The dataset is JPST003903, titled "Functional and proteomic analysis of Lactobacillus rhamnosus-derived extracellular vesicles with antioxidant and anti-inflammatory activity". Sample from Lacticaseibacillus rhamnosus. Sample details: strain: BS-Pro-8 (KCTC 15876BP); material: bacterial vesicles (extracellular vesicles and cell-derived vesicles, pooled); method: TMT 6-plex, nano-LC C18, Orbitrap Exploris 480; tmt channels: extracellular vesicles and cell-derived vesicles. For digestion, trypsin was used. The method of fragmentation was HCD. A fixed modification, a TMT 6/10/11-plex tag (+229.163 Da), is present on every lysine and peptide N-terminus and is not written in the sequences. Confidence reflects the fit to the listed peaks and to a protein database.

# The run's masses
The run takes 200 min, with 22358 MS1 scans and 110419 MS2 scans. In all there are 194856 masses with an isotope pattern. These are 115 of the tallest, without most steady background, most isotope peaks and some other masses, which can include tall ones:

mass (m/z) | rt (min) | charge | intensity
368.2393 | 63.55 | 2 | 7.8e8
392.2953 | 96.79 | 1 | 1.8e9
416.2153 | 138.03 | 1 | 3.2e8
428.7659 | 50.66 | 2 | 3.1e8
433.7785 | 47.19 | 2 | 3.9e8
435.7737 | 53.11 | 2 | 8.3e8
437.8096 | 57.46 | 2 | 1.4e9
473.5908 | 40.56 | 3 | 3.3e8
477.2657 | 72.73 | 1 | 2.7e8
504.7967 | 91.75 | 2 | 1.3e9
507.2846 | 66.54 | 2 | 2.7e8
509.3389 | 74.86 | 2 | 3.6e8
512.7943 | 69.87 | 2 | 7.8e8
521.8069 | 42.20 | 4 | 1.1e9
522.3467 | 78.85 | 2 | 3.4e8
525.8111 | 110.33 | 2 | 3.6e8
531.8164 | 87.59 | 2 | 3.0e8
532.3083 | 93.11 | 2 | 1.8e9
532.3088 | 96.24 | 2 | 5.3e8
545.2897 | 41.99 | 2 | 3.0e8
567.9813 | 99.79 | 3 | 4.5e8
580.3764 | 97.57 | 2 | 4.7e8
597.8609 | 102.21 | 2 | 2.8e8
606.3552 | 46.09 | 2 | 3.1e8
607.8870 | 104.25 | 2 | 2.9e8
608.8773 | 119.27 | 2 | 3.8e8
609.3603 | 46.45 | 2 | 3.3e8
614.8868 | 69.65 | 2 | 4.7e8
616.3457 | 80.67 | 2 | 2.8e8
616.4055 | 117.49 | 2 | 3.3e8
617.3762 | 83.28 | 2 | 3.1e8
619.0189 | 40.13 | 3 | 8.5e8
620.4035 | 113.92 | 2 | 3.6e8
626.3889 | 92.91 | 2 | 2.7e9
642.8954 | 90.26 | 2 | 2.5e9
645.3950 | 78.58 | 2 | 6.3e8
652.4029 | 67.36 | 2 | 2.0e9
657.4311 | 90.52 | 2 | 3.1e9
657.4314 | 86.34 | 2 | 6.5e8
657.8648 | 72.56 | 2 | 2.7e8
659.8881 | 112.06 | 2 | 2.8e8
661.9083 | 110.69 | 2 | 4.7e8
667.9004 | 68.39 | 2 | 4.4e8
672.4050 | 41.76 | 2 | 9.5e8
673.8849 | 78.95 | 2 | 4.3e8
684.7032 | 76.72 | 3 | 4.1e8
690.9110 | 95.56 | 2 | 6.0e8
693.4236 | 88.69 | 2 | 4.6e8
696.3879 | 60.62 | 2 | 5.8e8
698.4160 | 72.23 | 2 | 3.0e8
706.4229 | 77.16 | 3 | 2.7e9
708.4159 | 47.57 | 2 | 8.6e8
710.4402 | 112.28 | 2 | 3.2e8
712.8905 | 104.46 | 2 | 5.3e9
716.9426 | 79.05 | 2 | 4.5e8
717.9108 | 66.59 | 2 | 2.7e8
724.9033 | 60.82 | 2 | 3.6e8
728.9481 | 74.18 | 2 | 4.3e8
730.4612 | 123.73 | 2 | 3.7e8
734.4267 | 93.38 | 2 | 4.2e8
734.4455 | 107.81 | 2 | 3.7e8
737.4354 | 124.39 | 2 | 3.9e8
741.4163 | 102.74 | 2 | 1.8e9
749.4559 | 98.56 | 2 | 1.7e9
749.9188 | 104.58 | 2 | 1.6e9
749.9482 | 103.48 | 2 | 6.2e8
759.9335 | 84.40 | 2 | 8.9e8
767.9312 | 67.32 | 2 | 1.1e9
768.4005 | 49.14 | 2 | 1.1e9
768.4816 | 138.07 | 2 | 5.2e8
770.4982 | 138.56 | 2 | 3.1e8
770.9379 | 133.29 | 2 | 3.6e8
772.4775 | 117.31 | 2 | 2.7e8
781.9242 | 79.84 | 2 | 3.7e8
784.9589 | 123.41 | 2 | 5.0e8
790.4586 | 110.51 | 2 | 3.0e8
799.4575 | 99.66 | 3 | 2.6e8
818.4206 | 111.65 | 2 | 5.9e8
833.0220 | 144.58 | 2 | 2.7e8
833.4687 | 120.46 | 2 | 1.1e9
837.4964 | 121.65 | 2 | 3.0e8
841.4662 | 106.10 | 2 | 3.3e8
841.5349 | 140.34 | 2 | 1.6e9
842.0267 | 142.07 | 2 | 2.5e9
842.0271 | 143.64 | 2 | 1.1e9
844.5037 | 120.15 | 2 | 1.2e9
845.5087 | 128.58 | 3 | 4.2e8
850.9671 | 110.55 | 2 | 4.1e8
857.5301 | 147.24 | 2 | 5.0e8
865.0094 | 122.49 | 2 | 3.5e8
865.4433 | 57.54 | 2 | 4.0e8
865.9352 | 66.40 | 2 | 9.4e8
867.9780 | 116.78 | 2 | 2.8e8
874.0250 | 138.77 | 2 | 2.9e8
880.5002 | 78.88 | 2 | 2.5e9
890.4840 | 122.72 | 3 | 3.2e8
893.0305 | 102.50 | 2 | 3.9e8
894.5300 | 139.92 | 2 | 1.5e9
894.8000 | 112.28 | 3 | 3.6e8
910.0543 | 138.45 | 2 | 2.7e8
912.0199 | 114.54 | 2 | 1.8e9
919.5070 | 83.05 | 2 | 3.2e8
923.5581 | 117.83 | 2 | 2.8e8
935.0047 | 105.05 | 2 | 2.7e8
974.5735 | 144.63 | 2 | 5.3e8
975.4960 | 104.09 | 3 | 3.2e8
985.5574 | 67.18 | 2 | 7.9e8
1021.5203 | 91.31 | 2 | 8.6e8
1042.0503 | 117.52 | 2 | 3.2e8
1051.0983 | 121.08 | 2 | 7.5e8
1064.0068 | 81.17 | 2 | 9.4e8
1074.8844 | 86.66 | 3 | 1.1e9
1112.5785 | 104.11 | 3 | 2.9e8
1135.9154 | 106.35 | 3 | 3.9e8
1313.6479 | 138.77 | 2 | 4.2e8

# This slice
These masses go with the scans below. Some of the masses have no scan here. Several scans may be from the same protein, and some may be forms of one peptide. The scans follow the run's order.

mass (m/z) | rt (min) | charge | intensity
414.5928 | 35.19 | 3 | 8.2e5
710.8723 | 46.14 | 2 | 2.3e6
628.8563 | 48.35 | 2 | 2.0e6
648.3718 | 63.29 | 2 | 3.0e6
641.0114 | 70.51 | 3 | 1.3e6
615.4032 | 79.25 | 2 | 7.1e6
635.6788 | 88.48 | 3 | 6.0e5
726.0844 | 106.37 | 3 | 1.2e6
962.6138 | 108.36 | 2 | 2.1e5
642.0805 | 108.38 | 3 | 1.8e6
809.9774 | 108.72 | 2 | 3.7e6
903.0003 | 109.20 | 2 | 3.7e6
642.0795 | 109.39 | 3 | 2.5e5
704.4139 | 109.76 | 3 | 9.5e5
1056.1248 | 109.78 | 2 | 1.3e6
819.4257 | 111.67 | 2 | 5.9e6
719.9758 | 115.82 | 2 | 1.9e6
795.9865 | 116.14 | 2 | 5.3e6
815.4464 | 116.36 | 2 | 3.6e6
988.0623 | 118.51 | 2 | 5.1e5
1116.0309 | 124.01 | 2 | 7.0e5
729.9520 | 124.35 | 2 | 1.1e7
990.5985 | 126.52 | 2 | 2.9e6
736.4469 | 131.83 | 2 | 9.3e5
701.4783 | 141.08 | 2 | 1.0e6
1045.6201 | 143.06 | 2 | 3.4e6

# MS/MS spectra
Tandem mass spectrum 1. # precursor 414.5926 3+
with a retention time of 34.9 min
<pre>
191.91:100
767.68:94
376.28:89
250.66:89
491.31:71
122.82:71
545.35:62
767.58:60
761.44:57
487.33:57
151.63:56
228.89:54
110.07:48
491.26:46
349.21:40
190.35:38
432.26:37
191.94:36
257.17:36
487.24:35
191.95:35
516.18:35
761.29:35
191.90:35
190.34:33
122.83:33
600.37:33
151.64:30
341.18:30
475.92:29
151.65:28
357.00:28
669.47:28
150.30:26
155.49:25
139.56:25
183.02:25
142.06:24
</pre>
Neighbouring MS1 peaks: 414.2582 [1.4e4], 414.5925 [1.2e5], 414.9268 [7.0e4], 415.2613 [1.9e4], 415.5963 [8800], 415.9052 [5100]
Assignments: y1 +K = 376.28; y2++ +H = 257.17; y3 +S = 600.37; y4++ +P = 349.21; b2 +TT = 432.26; b3 +L = 545.35; immonium H = 110.07
Hits:
- TTLPSHK (0.75)
- something else (0.25)

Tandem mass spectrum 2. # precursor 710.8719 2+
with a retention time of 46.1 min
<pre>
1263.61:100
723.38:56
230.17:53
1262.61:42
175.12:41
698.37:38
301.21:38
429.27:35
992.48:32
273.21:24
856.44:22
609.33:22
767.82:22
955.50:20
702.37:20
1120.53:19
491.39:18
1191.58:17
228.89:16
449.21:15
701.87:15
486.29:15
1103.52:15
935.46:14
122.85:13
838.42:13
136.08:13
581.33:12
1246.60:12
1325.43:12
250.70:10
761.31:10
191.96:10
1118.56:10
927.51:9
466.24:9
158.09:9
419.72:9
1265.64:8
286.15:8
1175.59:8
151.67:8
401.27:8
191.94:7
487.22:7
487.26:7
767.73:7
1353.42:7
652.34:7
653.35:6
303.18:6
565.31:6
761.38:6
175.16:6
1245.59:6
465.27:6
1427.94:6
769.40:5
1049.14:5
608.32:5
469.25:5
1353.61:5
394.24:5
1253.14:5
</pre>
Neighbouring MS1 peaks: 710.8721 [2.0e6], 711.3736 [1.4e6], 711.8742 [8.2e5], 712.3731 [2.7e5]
Assignments: y1 +R = 175.12; y3 +GA = 303.18; y4 +Y = 466.24; y5 +V = 565.31; y6 +S = 652.34; y7 +A = 723.38; y9 +PD = 935.46; y10 +G = 992.48; y11 +Q = 1120.53; b1 +A = 301.21; b2 +Q = 429.27; b3 +G = 486.29; b5 +PD = 698.37; b6 +A = 769.40; b7 +S = 856.44; b8 +V = 955.50; b9 +Y = 1118.56; b10 +G = 1175.59; y1-NH3 = 158.09; y3-NH3 = 286.15; y4-NH3 = 449.21; y11-NH3 = 1103.52; a1 = 273.21; a2 = 401.27; a8 = 927.51; p-H2O++ = 701.87; p-NH3++ = 702.37; immonium Y = 136.08; intact tag = 230.17
Hits:
- AQGPDASVYGAR (0.99)

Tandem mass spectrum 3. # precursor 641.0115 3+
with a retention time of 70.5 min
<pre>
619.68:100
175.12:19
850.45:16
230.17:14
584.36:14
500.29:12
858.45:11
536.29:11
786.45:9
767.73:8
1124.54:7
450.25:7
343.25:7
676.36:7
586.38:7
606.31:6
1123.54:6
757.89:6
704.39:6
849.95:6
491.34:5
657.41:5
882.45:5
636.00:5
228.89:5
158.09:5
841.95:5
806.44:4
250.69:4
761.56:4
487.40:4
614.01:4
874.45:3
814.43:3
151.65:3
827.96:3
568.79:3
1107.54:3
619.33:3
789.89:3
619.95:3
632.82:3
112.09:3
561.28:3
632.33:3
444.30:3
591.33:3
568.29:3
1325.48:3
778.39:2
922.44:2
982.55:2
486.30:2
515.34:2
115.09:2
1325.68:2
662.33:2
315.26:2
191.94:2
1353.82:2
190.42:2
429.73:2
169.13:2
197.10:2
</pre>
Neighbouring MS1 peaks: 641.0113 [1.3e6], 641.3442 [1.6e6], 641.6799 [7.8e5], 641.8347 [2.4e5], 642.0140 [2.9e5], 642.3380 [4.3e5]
Assignments: y1 +R = 175.12; y4 +FGA = 450.25; y8 = 922.44; y10++ +GR = 568.29; y15++ = 789.89; b1 +I = 343.25; b2 +T = 444.30; b3 +A = 515.34; b4 +A = 586.38; b5 +A = 657.41; b6 +E = 786.45; b8++ +GR = 500.29; y1-NH3 = 158.09; y5-H2O = 561.28; y6-CH4SO = 662.33; y8-CH4SO = 858.45; y10-CH4SO++ = 536.29; y15-CH4SO++ = 757.89; b8-NH3 = 982.55; a1 = 315.26; p-CH4SO+++ = 619.68; immonium R-NH3 = 112.09; intact tag = 230.17; y10++ iso1 = 568.79
Hits:
- ITAAAEGRPVM[Oxidation]EFGAR (0.99)

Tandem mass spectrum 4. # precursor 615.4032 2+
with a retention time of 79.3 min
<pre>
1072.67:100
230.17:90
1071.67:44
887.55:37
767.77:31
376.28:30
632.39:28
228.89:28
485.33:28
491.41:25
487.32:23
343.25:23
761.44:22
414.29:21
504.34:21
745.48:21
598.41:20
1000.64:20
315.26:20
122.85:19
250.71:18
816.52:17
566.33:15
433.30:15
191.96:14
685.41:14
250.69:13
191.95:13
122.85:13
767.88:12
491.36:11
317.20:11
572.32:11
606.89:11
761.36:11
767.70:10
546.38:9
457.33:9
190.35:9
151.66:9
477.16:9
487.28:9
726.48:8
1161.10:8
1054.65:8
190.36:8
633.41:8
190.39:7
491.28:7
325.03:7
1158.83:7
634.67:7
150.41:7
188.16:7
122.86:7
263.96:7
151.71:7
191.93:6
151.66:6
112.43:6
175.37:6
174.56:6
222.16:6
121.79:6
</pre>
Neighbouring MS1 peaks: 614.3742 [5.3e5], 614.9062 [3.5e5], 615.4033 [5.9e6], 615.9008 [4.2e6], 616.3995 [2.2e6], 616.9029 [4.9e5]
Assignments: y1 +K = 376.28; y2 +Q = 504.34; y3 +Q = 632.39; y4 +L = 745.48; y5 +A = 816.52; y6 +A = 887.55; b1 +L = 343.25; b2 +A = 414.29; b3 +A = 485.33; b4 +L = 598.41; b5 +Q = 726.48; a1 = 315.26; a3 = 457.33; p-NH3++ = 606.89; intact tag = 230.17
Hits:
- LAALQQK (0.99)

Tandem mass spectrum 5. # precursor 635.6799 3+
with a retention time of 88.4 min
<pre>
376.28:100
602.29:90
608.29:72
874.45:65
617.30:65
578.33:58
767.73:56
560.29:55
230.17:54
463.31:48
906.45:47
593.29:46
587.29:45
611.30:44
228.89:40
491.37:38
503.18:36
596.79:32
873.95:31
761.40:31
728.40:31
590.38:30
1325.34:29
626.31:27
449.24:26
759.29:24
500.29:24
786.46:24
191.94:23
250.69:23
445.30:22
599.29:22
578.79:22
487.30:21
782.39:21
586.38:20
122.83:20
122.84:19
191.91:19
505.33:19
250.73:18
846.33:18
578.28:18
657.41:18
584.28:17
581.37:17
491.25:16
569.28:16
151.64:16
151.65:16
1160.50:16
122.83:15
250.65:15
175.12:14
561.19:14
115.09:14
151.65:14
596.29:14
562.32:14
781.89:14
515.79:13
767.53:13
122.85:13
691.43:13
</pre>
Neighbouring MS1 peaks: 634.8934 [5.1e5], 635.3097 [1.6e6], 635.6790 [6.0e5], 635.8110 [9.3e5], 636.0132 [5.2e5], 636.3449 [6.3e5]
Against scan 3, this peptide measures about 15.99 Da lighter. The peaks in common include scan 3's b4, b5, b6, b8++ and y1. Moved by the same mass, divided by the ion's charge: scan 3's y8 to 906.45, y10++ to 560.29, y15++ to 781.89.
Assignments: y1 +R = 175.12; y8 = 906.45; y10++ +GR = 560.29; y15++ = 781.89; b4 = 586.38; b5 +A = 657.41; b6 +E = 786.46; b8++ +GR = 500.29; b12++ = 728.40; intact tag = 230.17; y15++ iso1 = 782.39
Hits:
- ITAAAEGRPVMEFGAR (0.90)

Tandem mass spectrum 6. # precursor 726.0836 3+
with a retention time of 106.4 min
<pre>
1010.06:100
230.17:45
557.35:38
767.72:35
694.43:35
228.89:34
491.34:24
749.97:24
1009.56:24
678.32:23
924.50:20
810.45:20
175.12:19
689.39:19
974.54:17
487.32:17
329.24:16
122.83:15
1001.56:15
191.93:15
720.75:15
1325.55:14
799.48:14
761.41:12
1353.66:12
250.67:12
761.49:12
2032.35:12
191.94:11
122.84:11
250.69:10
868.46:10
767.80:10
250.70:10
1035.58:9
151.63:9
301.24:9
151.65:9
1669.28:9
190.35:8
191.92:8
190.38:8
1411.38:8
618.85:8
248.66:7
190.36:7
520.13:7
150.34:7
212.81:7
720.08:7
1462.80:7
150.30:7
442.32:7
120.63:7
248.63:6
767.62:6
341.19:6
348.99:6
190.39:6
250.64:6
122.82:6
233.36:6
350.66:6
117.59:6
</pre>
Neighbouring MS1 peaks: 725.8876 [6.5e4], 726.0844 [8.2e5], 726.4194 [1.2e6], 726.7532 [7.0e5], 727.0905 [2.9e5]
Assignments: y1 +R = 175.12; y5 = 678.32; y6 +K = 1035.58; y10++ = 689.39; y12++ +IE = 810.45; y14++ +ID = 924.50; b1 +V = 329.24; b2 +I = 442.32; b3 +D = 557.35; b5 +IE = 799.48; b10++ = 749.97; b14++ = 1001.56; a1 = 301.24; p-H2O+++ = 720.08; intact tag = 230.17
Hits:
- VIDIEAATVKPYNER (0.99)

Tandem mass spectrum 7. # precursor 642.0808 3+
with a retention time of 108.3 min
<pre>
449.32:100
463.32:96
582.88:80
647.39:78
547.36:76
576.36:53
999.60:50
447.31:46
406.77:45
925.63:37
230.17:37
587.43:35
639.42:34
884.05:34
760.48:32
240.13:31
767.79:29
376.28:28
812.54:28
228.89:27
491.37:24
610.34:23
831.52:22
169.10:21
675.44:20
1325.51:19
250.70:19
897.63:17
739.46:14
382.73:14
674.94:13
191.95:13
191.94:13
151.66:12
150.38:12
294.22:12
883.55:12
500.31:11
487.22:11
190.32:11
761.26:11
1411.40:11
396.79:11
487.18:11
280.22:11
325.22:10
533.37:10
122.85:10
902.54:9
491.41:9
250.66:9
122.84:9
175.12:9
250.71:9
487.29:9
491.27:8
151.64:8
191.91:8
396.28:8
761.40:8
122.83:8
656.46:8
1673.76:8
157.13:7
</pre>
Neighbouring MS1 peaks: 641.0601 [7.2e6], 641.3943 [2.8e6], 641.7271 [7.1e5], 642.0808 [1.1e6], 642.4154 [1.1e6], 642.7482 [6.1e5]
Assignments: y1 +K = 376.28; y2 +A = 447.31; y3 +E = 576.36; y4 +A = 647.39; y5 +L = 760.48; y6 +A = 831.52; y8 +PA = 999.60; y8++ = 500.31; b1 +K = 587.43; b1++ = 294.22; b4 +PAG = 812.54; b4++ = 406.77; b5 +I = 925.63; b5++ = 463.32; b7++ +PA = 547.36; b8++ +A = 582.88; b9++ +L = 639.42; b10++ +A = 674.94; b11++ +E = 739.46; a5 = 897.63; int. PA = 169.10; int. PAA = 240.13; intact tag = 230.17; b10++ iso1 = 675.44
Hits:
- KPAGIPAALAEAK (0.99)

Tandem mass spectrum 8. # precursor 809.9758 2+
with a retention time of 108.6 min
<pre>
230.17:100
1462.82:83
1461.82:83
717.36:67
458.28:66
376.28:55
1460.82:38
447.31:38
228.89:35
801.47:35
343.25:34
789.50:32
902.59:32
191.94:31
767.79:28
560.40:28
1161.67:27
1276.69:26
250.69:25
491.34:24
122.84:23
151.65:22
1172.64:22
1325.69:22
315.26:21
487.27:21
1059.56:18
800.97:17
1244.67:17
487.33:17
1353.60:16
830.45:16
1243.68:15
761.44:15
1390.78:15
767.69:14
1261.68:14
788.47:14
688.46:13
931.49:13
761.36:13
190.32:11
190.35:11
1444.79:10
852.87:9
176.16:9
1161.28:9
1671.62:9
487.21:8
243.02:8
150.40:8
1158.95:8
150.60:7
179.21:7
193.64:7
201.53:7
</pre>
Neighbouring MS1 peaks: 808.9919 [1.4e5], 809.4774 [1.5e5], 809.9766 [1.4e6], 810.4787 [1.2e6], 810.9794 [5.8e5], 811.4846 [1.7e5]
Assignments: y1 +K = 376.28; y2 +A = 447.31; y3 +L = 560.40; y4 +Q = 688.46; y5 +T = 789.50; y6 +I = 902.59; y9 +SGD = 1161.67; y10 +D = 1276.69; b1 +I = 343.25; b2 +D = 458.28; b5 +SGD = 717.36; b6 +I = 830.45; b7 +T = 931.49; b8 +Q = 1059.56; b9 +L = 1172.64; b10 +A = 1243.68; a1 = 315.26; p-H2O++ = 800.97; p-NH3++ = 801.47; intact tag = 230.17; b10 iso1 = 1244.67
Hits:
- IDSGDITQLAK (0.99)

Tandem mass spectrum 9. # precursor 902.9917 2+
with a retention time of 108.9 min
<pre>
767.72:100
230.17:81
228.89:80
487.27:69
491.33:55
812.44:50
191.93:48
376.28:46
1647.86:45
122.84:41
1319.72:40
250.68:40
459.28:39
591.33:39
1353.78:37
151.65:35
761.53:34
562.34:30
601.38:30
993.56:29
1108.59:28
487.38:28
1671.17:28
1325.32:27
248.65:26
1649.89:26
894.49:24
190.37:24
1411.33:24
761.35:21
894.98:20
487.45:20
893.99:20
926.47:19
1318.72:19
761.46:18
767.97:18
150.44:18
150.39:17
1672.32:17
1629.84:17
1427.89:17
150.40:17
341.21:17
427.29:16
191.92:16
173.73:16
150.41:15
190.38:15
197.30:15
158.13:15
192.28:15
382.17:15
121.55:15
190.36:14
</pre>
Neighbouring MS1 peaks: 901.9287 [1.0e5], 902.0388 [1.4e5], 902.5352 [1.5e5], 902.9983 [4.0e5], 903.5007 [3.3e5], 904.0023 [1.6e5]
Assignments: y1 +K = 376.28; y3 +GE = 562.34; y7 = 993.56; y8 +D = 1108.59; y10 +PI = 1318.72; b3 +EGA = 487.27; b6 +PID = 812.44; b7 +N = 926.47; a3 = 459.28; p-H2O++ = 893.99; p-NH3++ = 894.49; intact tag = 230.17
Hits:
- EGAPIDNFGIGEK (0.75)
- something else (0.25)

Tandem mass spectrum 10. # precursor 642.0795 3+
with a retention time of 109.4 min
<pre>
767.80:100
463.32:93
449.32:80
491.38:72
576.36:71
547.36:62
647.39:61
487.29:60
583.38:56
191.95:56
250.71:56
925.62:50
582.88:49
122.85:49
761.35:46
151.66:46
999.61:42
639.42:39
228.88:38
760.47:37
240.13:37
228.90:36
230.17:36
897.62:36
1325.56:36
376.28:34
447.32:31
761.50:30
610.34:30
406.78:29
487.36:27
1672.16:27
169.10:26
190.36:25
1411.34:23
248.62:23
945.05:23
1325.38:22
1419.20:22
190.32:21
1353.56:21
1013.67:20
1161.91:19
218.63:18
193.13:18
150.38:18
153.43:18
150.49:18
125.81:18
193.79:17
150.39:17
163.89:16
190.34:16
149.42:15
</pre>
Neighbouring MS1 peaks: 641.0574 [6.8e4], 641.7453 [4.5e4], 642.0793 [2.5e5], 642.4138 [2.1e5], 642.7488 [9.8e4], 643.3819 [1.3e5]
The same precursor as scan 7. The peaks in common include scan 7's b8++, b9++, y1, y2, y3, y4, y5 and y8.
Assignments: y1 +K = 376.28; y2 +A = 447.32; y3 +E = 576.36; y4 +A = 647.39; y5 +L = 760.47; y8 +PAA = 999.61; b4++ = 406.78; b5 +I = 925.62; b5++ = 463.32; b7++ +PA = 547.36; b8++ +A = 582.88; b9++ +L = 639.42; a5 = 897.62; int. PAA = 240.13; intact tag = 230.17; b8++ iso1 = 583.38
Hits:
- KPAGIPAALAEAK (0.99)

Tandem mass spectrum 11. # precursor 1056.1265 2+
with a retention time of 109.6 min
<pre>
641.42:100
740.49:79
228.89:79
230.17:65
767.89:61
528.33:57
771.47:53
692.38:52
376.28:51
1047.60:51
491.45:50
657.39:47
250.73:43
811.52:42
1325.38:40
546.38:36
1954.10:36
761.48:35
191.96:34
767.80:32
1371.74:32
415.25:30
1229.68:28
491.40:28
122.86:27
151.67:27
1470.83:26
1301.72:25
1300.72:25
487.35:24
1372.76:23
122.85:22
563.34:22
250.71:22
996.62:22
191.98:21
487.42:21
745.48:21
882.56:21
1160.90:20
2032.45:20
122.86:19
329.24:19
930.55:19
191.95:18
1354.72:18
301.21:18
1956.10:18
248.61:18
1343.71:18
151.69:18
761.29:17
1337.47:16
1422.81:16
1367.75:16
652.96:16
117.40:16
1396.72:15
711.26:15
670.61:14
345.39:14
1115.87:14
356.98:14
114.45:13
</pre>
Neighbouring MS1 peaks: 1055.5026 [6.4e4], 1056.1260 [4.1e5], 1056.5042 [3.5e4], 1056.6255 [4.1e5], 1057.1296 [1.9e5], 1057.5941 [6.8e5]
Assignments: y1 +K = 376.28; y3 +GL = 546.38; y5 +QA = 745.48; y7 +AN = 930.55; y10 +NAN = 1229.68; y11 +A = 1300.72; y13 +VA = 1470.83; b1 +A = 301.21; b2 +N = 415.25; b3 +L = 528.33; b4 +L = 641.42; b5 +V = 740.49; b6 +A = 811.52; b7 +A = 882.56; y12-NH3 = 1354.72; p-NH3++ = 1047.60; intact tag = 230.17; y11 iso1 = 1301.72
Hits:
- ANLLVAANANANQAGLK (0.99)

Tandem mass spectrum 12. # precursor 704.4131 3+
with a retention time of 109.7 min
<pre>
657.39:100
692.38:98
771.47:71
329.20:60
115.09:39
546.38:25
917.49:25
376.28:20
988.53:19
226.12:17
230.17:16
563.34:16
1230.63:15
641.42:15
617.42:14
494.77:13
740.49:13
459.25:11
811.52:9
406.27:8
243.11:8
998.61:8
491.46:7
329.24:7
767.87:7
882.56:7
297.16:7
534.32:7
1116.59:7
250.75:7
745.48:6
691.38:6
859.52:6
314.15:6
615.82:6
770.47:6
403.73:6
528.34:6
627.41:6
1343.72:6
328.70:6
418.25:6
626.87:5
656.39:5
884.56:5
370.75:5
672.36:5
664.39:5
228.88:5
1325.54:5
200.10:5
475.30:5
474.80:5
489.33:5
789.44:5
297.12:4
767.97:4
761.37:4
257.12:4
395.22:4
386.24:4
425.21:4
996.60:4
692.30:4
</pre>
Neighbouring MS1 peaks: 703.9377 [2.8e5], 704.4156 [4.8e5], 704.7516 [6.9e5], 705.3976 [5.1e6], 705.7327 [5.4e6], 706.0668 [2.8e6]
Same neutral mass as scan 11, at another charge and at about the same time. Recurring here: scan 11's b3, b4, b5, b6, b7, y1, y3 and y5.
Assignments: y1 +K = 376.28; y3 +GL = 546.38; y4 +A = 617.42; y5 +Q = 745.48; y6 +N = 859.52; b3 +ANL = 528.34; b4 +L = 641.42; b5 +V = 740.49; b6 +A = 811.52; b7 +A = 882.56; b8 +N = 996.60; intact tag = 230.17
Hits:
- ANLLVAANANANQAGLK (0.90)

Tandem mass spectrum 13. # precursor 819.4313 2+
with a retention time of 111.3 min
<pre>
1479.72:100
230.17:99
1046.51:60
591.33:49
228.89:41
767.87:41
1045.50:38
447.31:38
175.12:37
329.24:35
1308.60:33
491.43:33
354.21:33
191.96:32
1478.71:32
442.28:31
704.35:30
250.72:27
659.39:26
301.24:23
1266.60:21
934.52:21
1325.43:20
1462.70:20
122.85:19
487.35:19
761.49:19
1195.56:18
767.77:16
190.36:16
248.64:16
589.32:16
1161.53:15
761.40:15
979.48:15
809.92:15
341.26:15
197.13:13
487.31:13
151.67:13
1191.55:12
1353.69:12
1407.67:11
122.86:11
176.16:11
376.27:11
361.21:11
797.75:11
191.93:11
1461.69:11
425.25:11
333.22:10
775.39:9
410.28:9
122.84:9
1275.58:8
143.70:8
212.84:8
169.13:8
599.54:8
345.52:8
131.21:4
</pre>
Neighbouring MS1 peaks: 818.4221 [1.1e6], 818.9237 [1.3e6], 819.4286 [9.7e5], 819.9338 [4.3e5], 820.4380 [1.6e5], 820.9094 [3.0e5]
Assignments: y1 +K = 376.27; y2 +A = 447.31; y4 +PD = 659.39; y7 +AGF = 934.52; b1 +M = 361.21; b3 +LD = 589.32; b4 +D = 704.35; b5 +A = 775.39; b7 +GF = 979.48; b9 +PD = 1191.55; a1 = 333.22; intact tag = 230.17
Hits:
- MLDDAGFPDAK (0.90)

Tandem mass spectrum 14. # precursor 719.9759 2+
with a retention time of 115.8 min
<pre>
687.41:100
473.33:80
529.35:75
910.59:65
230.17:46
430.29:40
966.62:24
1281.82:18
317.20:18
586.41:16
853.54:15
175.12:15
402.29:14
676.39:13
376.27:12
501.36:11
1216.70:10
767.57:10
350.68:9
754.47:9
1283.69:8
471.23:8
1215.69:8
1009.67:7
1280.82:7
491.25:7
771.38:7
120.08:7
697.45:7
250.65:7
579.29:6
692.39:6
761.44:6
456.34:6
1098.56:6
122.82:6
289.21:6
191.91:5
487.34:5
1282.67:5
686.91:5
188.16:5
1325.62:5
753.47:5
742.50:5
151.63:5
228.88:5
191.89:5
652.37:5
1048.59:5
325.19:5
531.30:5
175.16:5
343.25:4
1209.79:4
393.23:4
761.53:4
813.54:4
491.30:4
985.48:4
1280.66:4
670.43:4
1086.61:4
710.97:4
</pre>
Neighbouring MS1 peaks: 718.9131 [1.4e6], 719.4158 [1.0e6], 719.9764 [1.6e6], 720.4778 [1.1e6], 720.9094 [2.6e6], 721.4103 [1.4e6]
Assignments: y1 +K = 376.27; y2 +P = 473.33; y3 +L = 586.41; y5 +GV = 742.50; y6 +A = 813.54; y7 +P = 910.59; y8 +V = 1009.67; b1 +S = 317.20; b2 +I = 430.29; b3 +V = 529.35; b5 +PA = 697.45; b6 +G = 754.47; b7 +V = 853.54; b8 +L = 966.62; a1 = 289.21; a2 = 402.29; a3 = 501.36; p-H2O++ = 710.97; int. VPAG = 325.19; intact tag = 230.17
Hits:
- SIVPAGVLPK (0.99)

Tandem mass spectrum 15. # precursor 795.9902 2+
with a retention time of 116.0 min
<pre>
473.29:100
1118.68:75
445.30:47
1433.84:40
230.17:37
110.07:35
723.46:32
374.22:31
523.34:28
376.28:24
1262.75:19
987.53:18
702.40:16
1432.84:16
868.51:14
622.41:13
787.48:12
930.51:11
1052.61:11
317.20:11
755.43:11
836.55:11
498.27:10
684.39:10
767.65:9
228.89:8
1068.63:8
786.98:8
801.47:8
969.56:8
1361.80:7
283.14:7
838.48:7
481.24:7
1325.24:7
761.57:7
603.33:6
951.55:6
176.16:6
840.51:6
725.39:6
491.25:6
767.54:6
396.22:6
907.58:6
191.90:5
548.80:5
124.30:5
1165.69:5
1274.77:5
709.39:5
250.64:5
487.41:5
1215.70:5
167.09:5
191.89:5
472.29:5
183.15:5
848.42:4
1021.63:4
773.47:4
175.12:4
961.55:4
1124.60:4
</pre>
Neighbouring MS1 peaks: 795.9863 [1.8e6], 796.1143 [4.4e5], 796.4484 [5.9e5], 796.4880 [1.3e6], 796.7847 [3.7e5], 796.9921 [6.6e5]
Assignments: y1 +K = 376.28; y2 +F = 523.34; y3 +V = 622.41; y4 +T = 723.46; y5 +I = 836.55; y6 +A = 907.58; y7 +N = 1021.63; y8 +P = 1118.68; y10 +GV = 1274.77; b1 +S = 317.20; b2 +G = 374.22; b3 +V = 473.29; b5 +PN = 684.39; b6 +A = 755.43; b7 +I = 868.51; b8 +T = 969.56; b9 +V = 1068.63; b10 +F = 1215.70; b8-H2O = 951.55; a3 = 445.30; a7 = 840.51; p-H2O++ = 786.98; p-NH3++ = 787.48; int. PNA = 283.14; int. PNAI = 396.22; intact tag = 230.17
Hits:
- SGVPNAITVFK (0.99)

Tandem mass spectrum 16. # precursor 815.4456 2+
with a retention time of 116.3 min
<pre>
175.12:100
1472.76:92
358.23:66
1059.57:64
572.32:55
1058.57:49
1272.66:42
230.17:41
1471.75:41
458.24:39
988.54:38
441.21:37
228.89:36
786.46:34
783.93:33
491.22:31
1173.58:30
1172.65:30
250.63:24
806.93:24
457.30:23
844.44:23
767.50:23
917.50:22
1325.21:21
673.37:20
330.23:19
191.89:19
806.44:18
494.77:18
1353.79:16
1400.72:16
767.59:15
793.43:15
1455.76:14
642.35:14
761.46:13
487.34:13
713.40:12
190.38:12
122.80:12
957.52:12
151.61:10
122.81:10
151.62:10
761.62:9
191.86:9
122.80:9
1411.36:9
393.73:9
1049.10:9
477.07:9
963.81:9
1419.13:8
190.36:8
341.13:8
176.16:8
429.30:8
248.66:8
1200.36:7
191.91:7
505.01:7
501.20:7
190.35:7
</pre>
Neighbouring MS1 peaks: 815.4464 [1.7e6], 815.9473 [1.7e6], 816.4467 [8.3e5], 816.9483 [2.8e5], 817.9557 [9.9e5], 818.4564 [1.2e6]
Assignments: y1 +R = 175.12; y4 +PAD = 458.24; y6 +AL = 642.35; y7 +A = 713.40; y8 +M = 844.44; y9 +L = 957.52; y10 +T = 1058.57; y11 +D = 1173.58; y12 +V = 1272.66; b1 +Q = 358.23; b2 +V = 457.30; b3 +D = 572.32; b4 +T = 673.37; b5 +L = 786.46; b6 +M = 917.50; b7 +A = 988.54; b8 +A = 1059.57; b9 +L = 1172.65; b12 +PAD = 1455.76; y4-NH3 = 441.21; a1 = 330.23; a2 = 429.30; p-H2O++ = 806.44; p-NH3++ = 806.93; intact tag = 230.17
Hits:
- QVDTLMAALPADR (0.99)

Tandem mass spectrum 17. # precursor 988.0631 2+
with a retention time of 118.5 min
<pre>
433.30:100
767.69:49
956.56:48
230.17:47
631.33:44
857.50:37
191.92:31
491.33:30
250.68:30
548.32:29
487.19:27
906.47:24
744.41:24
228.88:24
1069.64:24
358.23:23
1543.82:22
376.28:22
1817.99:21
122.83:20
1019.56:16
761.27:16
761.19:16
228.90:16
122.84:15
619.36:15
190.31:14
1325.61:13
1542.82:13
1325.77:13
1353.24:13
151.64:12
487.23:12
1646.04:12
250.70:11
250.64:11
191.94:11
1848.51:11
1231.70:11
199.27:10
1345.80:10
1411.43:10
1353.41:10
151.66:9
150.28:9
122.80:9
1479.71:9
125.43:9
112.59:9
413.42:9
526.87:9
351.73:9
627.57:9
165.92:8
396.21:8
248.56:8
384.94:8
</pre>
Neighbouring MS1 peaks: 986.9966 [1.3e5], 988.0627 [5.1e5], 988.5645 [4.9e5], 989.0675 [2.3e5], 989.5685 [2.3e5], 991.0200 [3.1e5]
Assignments: y1 +K = 376.28; y2 +G = 433.30; y3 +N[Deamidated] = 548.32; y4 +A = 619.36; y7 +GTE = 906.47; y8 +L = 1019.56; y10 +LV = 1231.70; b1 +Q = 358.23; b4 +ASD = 631.33; b5 +I = 744.41; b6 +L = 857.50; b7 +V = 956.56; b8 +L = 1069.64; b13 = 1542.82; intact tag = 230.17; b13 iso1 = 1543.82
Hits:
- QASDILVLGTEAN[Deamidated]GK (0.99)

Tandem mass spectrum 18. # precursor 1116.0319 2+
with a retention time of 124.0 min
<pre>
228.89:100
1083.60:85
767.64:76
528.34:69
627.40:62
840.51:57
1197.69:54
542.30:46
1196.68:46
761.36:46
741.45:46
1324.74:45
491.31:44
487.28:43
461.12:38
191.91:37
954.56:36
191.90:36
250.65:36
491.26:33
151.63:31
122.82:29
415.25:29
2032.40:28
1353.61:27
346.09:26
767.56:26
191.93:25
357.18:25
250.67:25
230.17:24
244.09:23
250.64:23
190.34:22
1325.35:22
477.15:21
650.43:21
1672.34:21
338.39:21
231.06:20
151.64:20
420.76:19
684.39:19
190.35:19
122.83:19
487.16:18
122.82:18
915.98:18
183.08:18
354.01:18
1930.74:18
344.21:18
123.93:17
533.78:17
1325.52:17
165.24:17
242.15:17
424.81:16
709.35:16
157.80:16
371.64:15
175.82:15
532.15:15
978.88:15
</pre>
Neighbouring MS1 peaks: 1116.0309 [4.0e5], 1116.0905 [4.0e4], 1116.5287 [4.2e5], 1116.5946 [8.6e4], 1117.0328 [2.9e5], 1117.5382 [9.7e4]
Assignments: b1 +N = 344.21; b2 +A = 415.25; b3 +I = 528.34; b4 +V = 627.40; b5 +N = 741.45; b6 +V = 840.51; b7 +N = 954.56; b8 +E = 1083.60; b9 +I = 1196.68; b10 +Q = 1324.74; int. DDD = 346.09; int. NEI = 357.18; int. DDDD = 461.12; intact tag = 230.17; b9 iso1 = 1197.69
Hits:
- NAIVNVNEIQVEADDDDE (0.99)

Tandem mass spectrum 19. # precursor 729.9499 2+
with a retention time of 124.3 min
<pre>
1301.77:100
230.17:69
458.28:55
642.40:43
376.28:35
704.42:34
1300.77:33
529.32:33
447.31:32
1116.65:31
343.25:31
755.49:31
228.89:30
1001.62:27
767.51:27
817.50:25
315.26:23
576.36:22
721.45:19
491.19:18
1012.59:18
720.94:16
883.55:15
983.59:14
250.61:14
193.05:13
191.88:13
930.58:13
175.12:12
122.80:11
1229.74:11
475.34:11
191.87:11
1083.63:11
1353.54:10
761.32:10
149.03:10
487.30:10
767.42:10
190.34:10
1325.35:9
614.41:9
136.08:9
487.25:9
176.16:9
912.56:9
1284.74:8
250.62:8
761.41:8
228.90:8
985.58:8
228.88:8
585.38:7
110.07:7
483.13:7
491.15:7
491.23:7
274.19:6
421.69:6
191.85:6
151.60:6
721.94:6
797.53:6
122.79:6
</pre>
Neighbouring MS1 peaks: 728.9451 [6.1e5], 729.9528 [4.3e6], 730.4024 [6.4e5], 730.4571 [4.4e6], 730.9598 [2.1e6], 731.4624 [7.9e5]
Assignments: y1 +K = 376.28; y2 +A = 447.31; y3 +E = 576.36; y4 +Q = 704.42; y5 +I = 817.50; y6 +L = 930.58; y7 +A = 1001.62; y8 +D = 1116.65; b1 +I = 343.25; b2 +D = 458.28; b3 +A = 529.32; b4 +L = 642.40; b5 +I = 755.49; b6 +Q = 883.55; b7 +E = 1012.59; b8 +A = 1083.63; a1 = 315.26; a4 = 614.41; p-H2O++ = 720.94; intact tag = 230.17; p-H2O++ iso1 = 721.45
Hits:
- IDALIQEAK (0.99)

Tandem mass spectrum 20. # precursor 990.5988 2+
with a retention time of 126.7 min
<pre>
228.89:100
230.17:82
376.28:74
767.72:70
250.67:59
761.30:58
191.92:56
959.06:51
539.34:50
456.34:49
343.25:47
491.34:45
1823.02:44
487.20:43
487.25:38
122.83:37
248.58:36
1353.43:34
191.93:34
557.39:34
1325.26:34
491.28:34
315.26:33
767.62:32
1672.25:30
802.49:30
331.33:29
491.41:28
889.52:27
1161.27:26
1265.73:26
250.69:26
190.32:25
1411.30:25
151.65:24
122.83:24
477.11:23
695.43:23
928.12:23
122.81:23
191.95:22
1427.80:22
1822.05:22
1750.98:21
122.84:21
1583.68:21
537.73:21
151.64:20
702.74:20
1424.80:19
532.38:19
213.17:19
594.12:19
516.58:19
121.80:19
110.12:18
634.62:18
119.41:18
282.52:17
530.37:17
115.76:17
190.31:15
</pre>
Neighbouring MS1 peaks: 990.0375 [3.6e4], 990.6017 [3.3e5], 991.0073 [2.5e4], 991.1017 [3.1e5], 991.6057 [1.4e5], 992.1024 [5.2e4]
Assignments: y1 +K = 376.28; y2 +Y = 539.34; y4 +GV = 695.43; y10 = 1265.73; b1 +L = 343.25; b2 +I = 456.34; b3 +T = 557.39; b6 +SAS = 802.49; b7 +S = 889.52; a1 = 315.26; intact tag = 230.17
Hits:
- LITSASSPVLSGVYK (0.95)

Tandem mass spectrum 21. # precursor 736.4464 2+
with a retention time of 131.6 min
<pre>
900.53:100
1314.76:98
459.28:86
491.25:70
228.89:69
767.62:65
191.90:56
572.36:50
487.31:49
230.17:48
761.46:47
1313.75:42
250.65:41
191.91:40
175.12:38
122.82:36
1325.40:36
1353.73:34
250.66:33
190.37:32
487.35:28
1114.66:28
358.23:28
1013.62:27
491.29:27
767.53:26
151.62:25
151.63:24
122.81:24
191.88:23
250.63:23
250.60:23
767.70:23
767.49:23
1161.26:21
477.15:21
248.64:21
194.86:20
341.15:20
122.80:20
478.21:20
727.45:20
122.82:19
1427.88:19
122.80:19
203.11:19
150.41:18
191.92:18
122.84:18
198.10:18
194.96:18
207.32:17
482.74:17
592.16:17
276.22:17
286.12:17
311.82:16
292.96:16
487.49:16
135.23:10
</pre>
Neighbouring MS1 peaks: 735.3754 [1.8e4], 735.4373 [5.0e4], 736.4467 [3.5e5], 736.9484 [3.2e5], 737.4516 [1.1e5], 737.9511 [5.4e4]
Assignments: y1 +R = 175.12; y8 = 900.53; y9 +I = 1013.62; y10 +T = 1114.66; b1 +Q = 358.23; b2 +T = 459.28; b3 +I = 572.36; intact tag = 230.17
Hits:
- QTIPSPALLFR (0.60)
- something else (0.40)

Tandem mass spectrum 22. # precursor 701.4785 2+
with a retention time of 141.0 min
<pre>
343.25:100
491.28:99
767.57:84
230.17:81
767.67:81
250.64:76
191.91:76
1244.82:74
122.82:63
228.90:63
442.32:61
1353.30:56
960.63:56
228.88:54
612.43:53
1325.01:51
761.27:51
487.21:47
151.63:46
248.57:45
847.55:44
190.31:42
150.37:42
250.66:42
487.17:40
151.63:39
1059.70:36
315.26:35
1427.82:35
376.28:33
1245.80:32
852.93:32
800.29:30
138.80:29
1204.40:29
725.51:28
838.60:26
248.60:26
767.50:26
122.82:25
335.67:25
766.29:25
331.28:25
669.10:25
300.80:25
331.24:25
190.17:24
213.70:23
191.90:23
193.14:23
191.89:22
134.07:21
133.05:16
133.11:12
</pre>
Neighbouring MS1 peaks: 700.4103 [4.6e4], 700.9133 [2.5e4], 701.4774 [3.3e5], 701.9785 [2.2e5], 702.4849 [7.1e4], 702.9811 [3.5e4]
Assignments: y1 +K = 376.28; y6 = 847.55; y7 +L = 960.63; y8 +V = 1059.70; b1 +I = 343.25; b2 +V = 442.32; b4 +LG = 612.43; b5 +L = 725.51; b6 +I = 838.60; a1 = 315.26; intact tag = 230.17
Hits:
- IVLGLITSK (0.95)

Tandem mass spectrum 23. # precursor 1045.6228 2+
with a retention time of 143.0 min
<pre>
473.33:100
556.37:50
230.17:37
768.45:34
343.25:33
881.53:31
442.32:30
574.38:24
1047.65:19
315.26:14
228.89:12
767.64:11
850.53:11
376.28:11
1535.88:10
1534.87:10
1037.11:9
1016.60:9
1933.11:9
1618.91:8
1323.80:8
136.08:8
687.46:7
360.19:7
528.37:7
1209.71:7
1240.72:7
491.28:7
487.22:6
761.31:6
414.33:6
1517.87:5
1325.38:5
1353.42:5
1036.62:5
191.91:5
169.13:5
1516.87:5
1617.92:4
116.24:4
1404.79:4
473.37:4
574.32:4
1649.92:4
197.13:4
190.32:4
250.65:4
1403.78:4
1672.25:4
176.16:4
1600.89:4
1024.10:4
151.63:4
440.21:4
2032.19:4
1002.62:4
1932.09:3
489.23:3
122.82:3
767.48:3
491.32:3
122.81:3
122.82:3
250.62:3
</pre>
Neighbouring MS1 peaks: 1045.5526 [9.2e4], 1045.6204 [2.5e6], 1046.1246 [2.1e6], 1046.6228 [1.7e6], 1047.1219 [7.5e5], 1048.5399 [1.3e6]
Assignments: y1 +K = 376.28; y2 +P = 473.33; y3 +T = 574.38; y4 +L = 687.46; y5 +Y = 850.53; y8 +YPV = 1209.71; y11 +PDL = 1534.87; b1 +L = 343.25; b2 +V = 442.32; b3 +N = 556.37; b5 +PD = 768.45; b6 +L = 881.53; b9 +YPV = 1240.72; b10 +Y = 1403.78; b11 +L = 1516.87; b12 +T = 1617.92; b12-NH3 = 1600.89; a1 = 315.26; a2 = 414.33; a3 = 528.37; p-H2O++ = 1036.62; p-NH3++ = 1037.11; int. PV-CO = 169.13; int. PV = 197.13; int. YPV = 360.19; int. NPDL = 440.21; int. PDLY = 489.23; int. PVYLT = 574.32; immonium Y = 136.08; intact tag = 230.17; b10 iso1 = 1404.79; b11 iso1 = 1517.87; y11 iso1 = 1535.88; b12 iso1 = 1618.91
Hits:
- LVNPDLYPVYLTPK (0.99)

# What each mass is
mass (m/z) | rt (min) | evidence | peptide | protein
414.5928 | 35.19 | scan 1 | TTLPSHK (uncertain) | Nicotinate phosphoribosyltransferase (A0AAX0JZT0), if the peptide is right
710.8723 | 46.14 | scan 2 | AQGPDASVYGAR | Nicotinate phosphoribosyltransferase (A0AAX0JZT0)
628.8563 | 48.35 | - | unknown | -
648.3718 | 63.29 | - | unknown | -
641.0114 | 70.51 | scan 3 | ITAAAEGRPVM[Oxidation]EFGAR | Nicotinate phosphoribosyltransferase (A0AAX0JZT0)
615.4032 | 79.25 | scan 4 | LAALQQK | Nicotinate phosphoribosyltransferase (A0AAX0JZT0)
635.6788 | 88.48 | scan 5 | ITAAAEGRPVMEFGAR | Nicotinate phosphoribosyltransferase (A0AAX0JZT0)
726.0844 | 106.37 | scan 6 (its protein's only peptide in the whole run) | VIDIEAATVKPYNER | DUF2642 domain-containing protein (A0A508ZB66) (rests on one peptide)
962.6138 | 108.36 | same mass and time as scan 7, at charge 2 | KPAGIPAALAEAK | alaS
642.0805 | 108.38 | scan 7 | KPAGIPAALAEAK | alaS
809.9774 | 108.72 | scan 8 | IDSGDITQLAK | Nicotinate phosphoribosyltransferase (A0AAX0JZT0)
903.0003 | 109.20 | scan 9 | EGAPIDNFGIGEK (uncertain) | Nicotinate phosphoribosyltransferase (A0AAX0JZT0), if the peptide is right
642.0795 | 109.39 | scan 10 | KPAGIPAALAEAK | alaS
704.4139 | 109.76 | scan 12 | ANLLVAANANANQAGLK | alaS
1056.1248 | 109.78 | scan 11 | ANLLVAANANANQAGLK | alaS
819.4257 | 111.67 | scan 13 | MLDDAGFPDAK | Nicotinate phosphoribosyltransferase (A0AAX0JZT0)
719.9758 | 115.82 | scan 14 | SIVPAGVLPK | Vitamin B12 independent methionine synthase (A0A7Z9DUB0)
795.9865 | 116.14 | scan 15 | SGVPNAITVFK | Nicotinate phosphoribosyltransferase (A0AAX0JZT0)
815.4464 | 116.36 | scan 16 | QVDTLMAALPADR | PTS N-acetylglucosamine transporter subunit IIBC (A0A508YYP0)
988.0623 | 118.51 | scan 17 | QASDILVLGTEAN[Deamidated]GK | alaS
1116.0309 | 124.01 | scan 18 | NAIVNVNEIQVEADDDDE | PTS N-acetylglucosamine transporter subunit IIBC (A0A508YYP0)
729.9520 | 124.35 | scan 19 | IDALIQEAK | PTS N-acetylglucosamine transporter subunit IIBC (A0A508YYP0)
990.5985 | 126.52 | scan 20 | LITSASSPVLSGVYK | Nicotinate phosphoribosyltransferase (A0AAX0JZT0)
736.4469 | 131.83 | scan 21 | QTIPSPALLFR (uncertain) | Vitamin B12 independent methionine synthase (A0A7Z9DUB0), if the peptide is right
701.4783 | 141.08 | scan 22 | IVLGLITSK | Vitamin B12 independent methionine synthase (A0A7Z9DUB0)
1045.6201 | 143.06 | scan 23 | LVNPDLYPVYLTPK | Nicotinate phosphoribosyltransferase (A0AAX0JZT0)

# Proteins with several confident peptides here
- Scans 2, 3, 4, 5, 8, 13, 15, 20 and 23: 8 peptides of Nicotinate phosphoribosyltransferase (BWR10_13540, A0AAX0JZT0). These scans cover residues 143-158, 160-171, 236-246, 260-270, 275-285, 316-330 and 449-469 of its 477 residues. Scans 1 and 9 may belong here too.
- Scans 7, 10, 11, 12 and 17: 3 peptides of Alanine--tRNA ligase (alaS, A0A7X2J7W1). These scans cover residues 802-833 and 862-874 of its 881 residues.
- Scans 14 and 22: 2 peptides of Vitamin B12 independent methionine synthase (E6L36_11235, A0A7Z9DUB0). These scans cover residues 131-140 and 303-311 of its 377 residues. Scan 21 may belong here too.
- Scans 16, 18 and 19: 3 peptides of PTS N-acetylglucosamine transporter subunit IIBC (E6L36_12740, A0A508YYP0). These scans cover residues 46-58 and 112-138 of its 138 residues.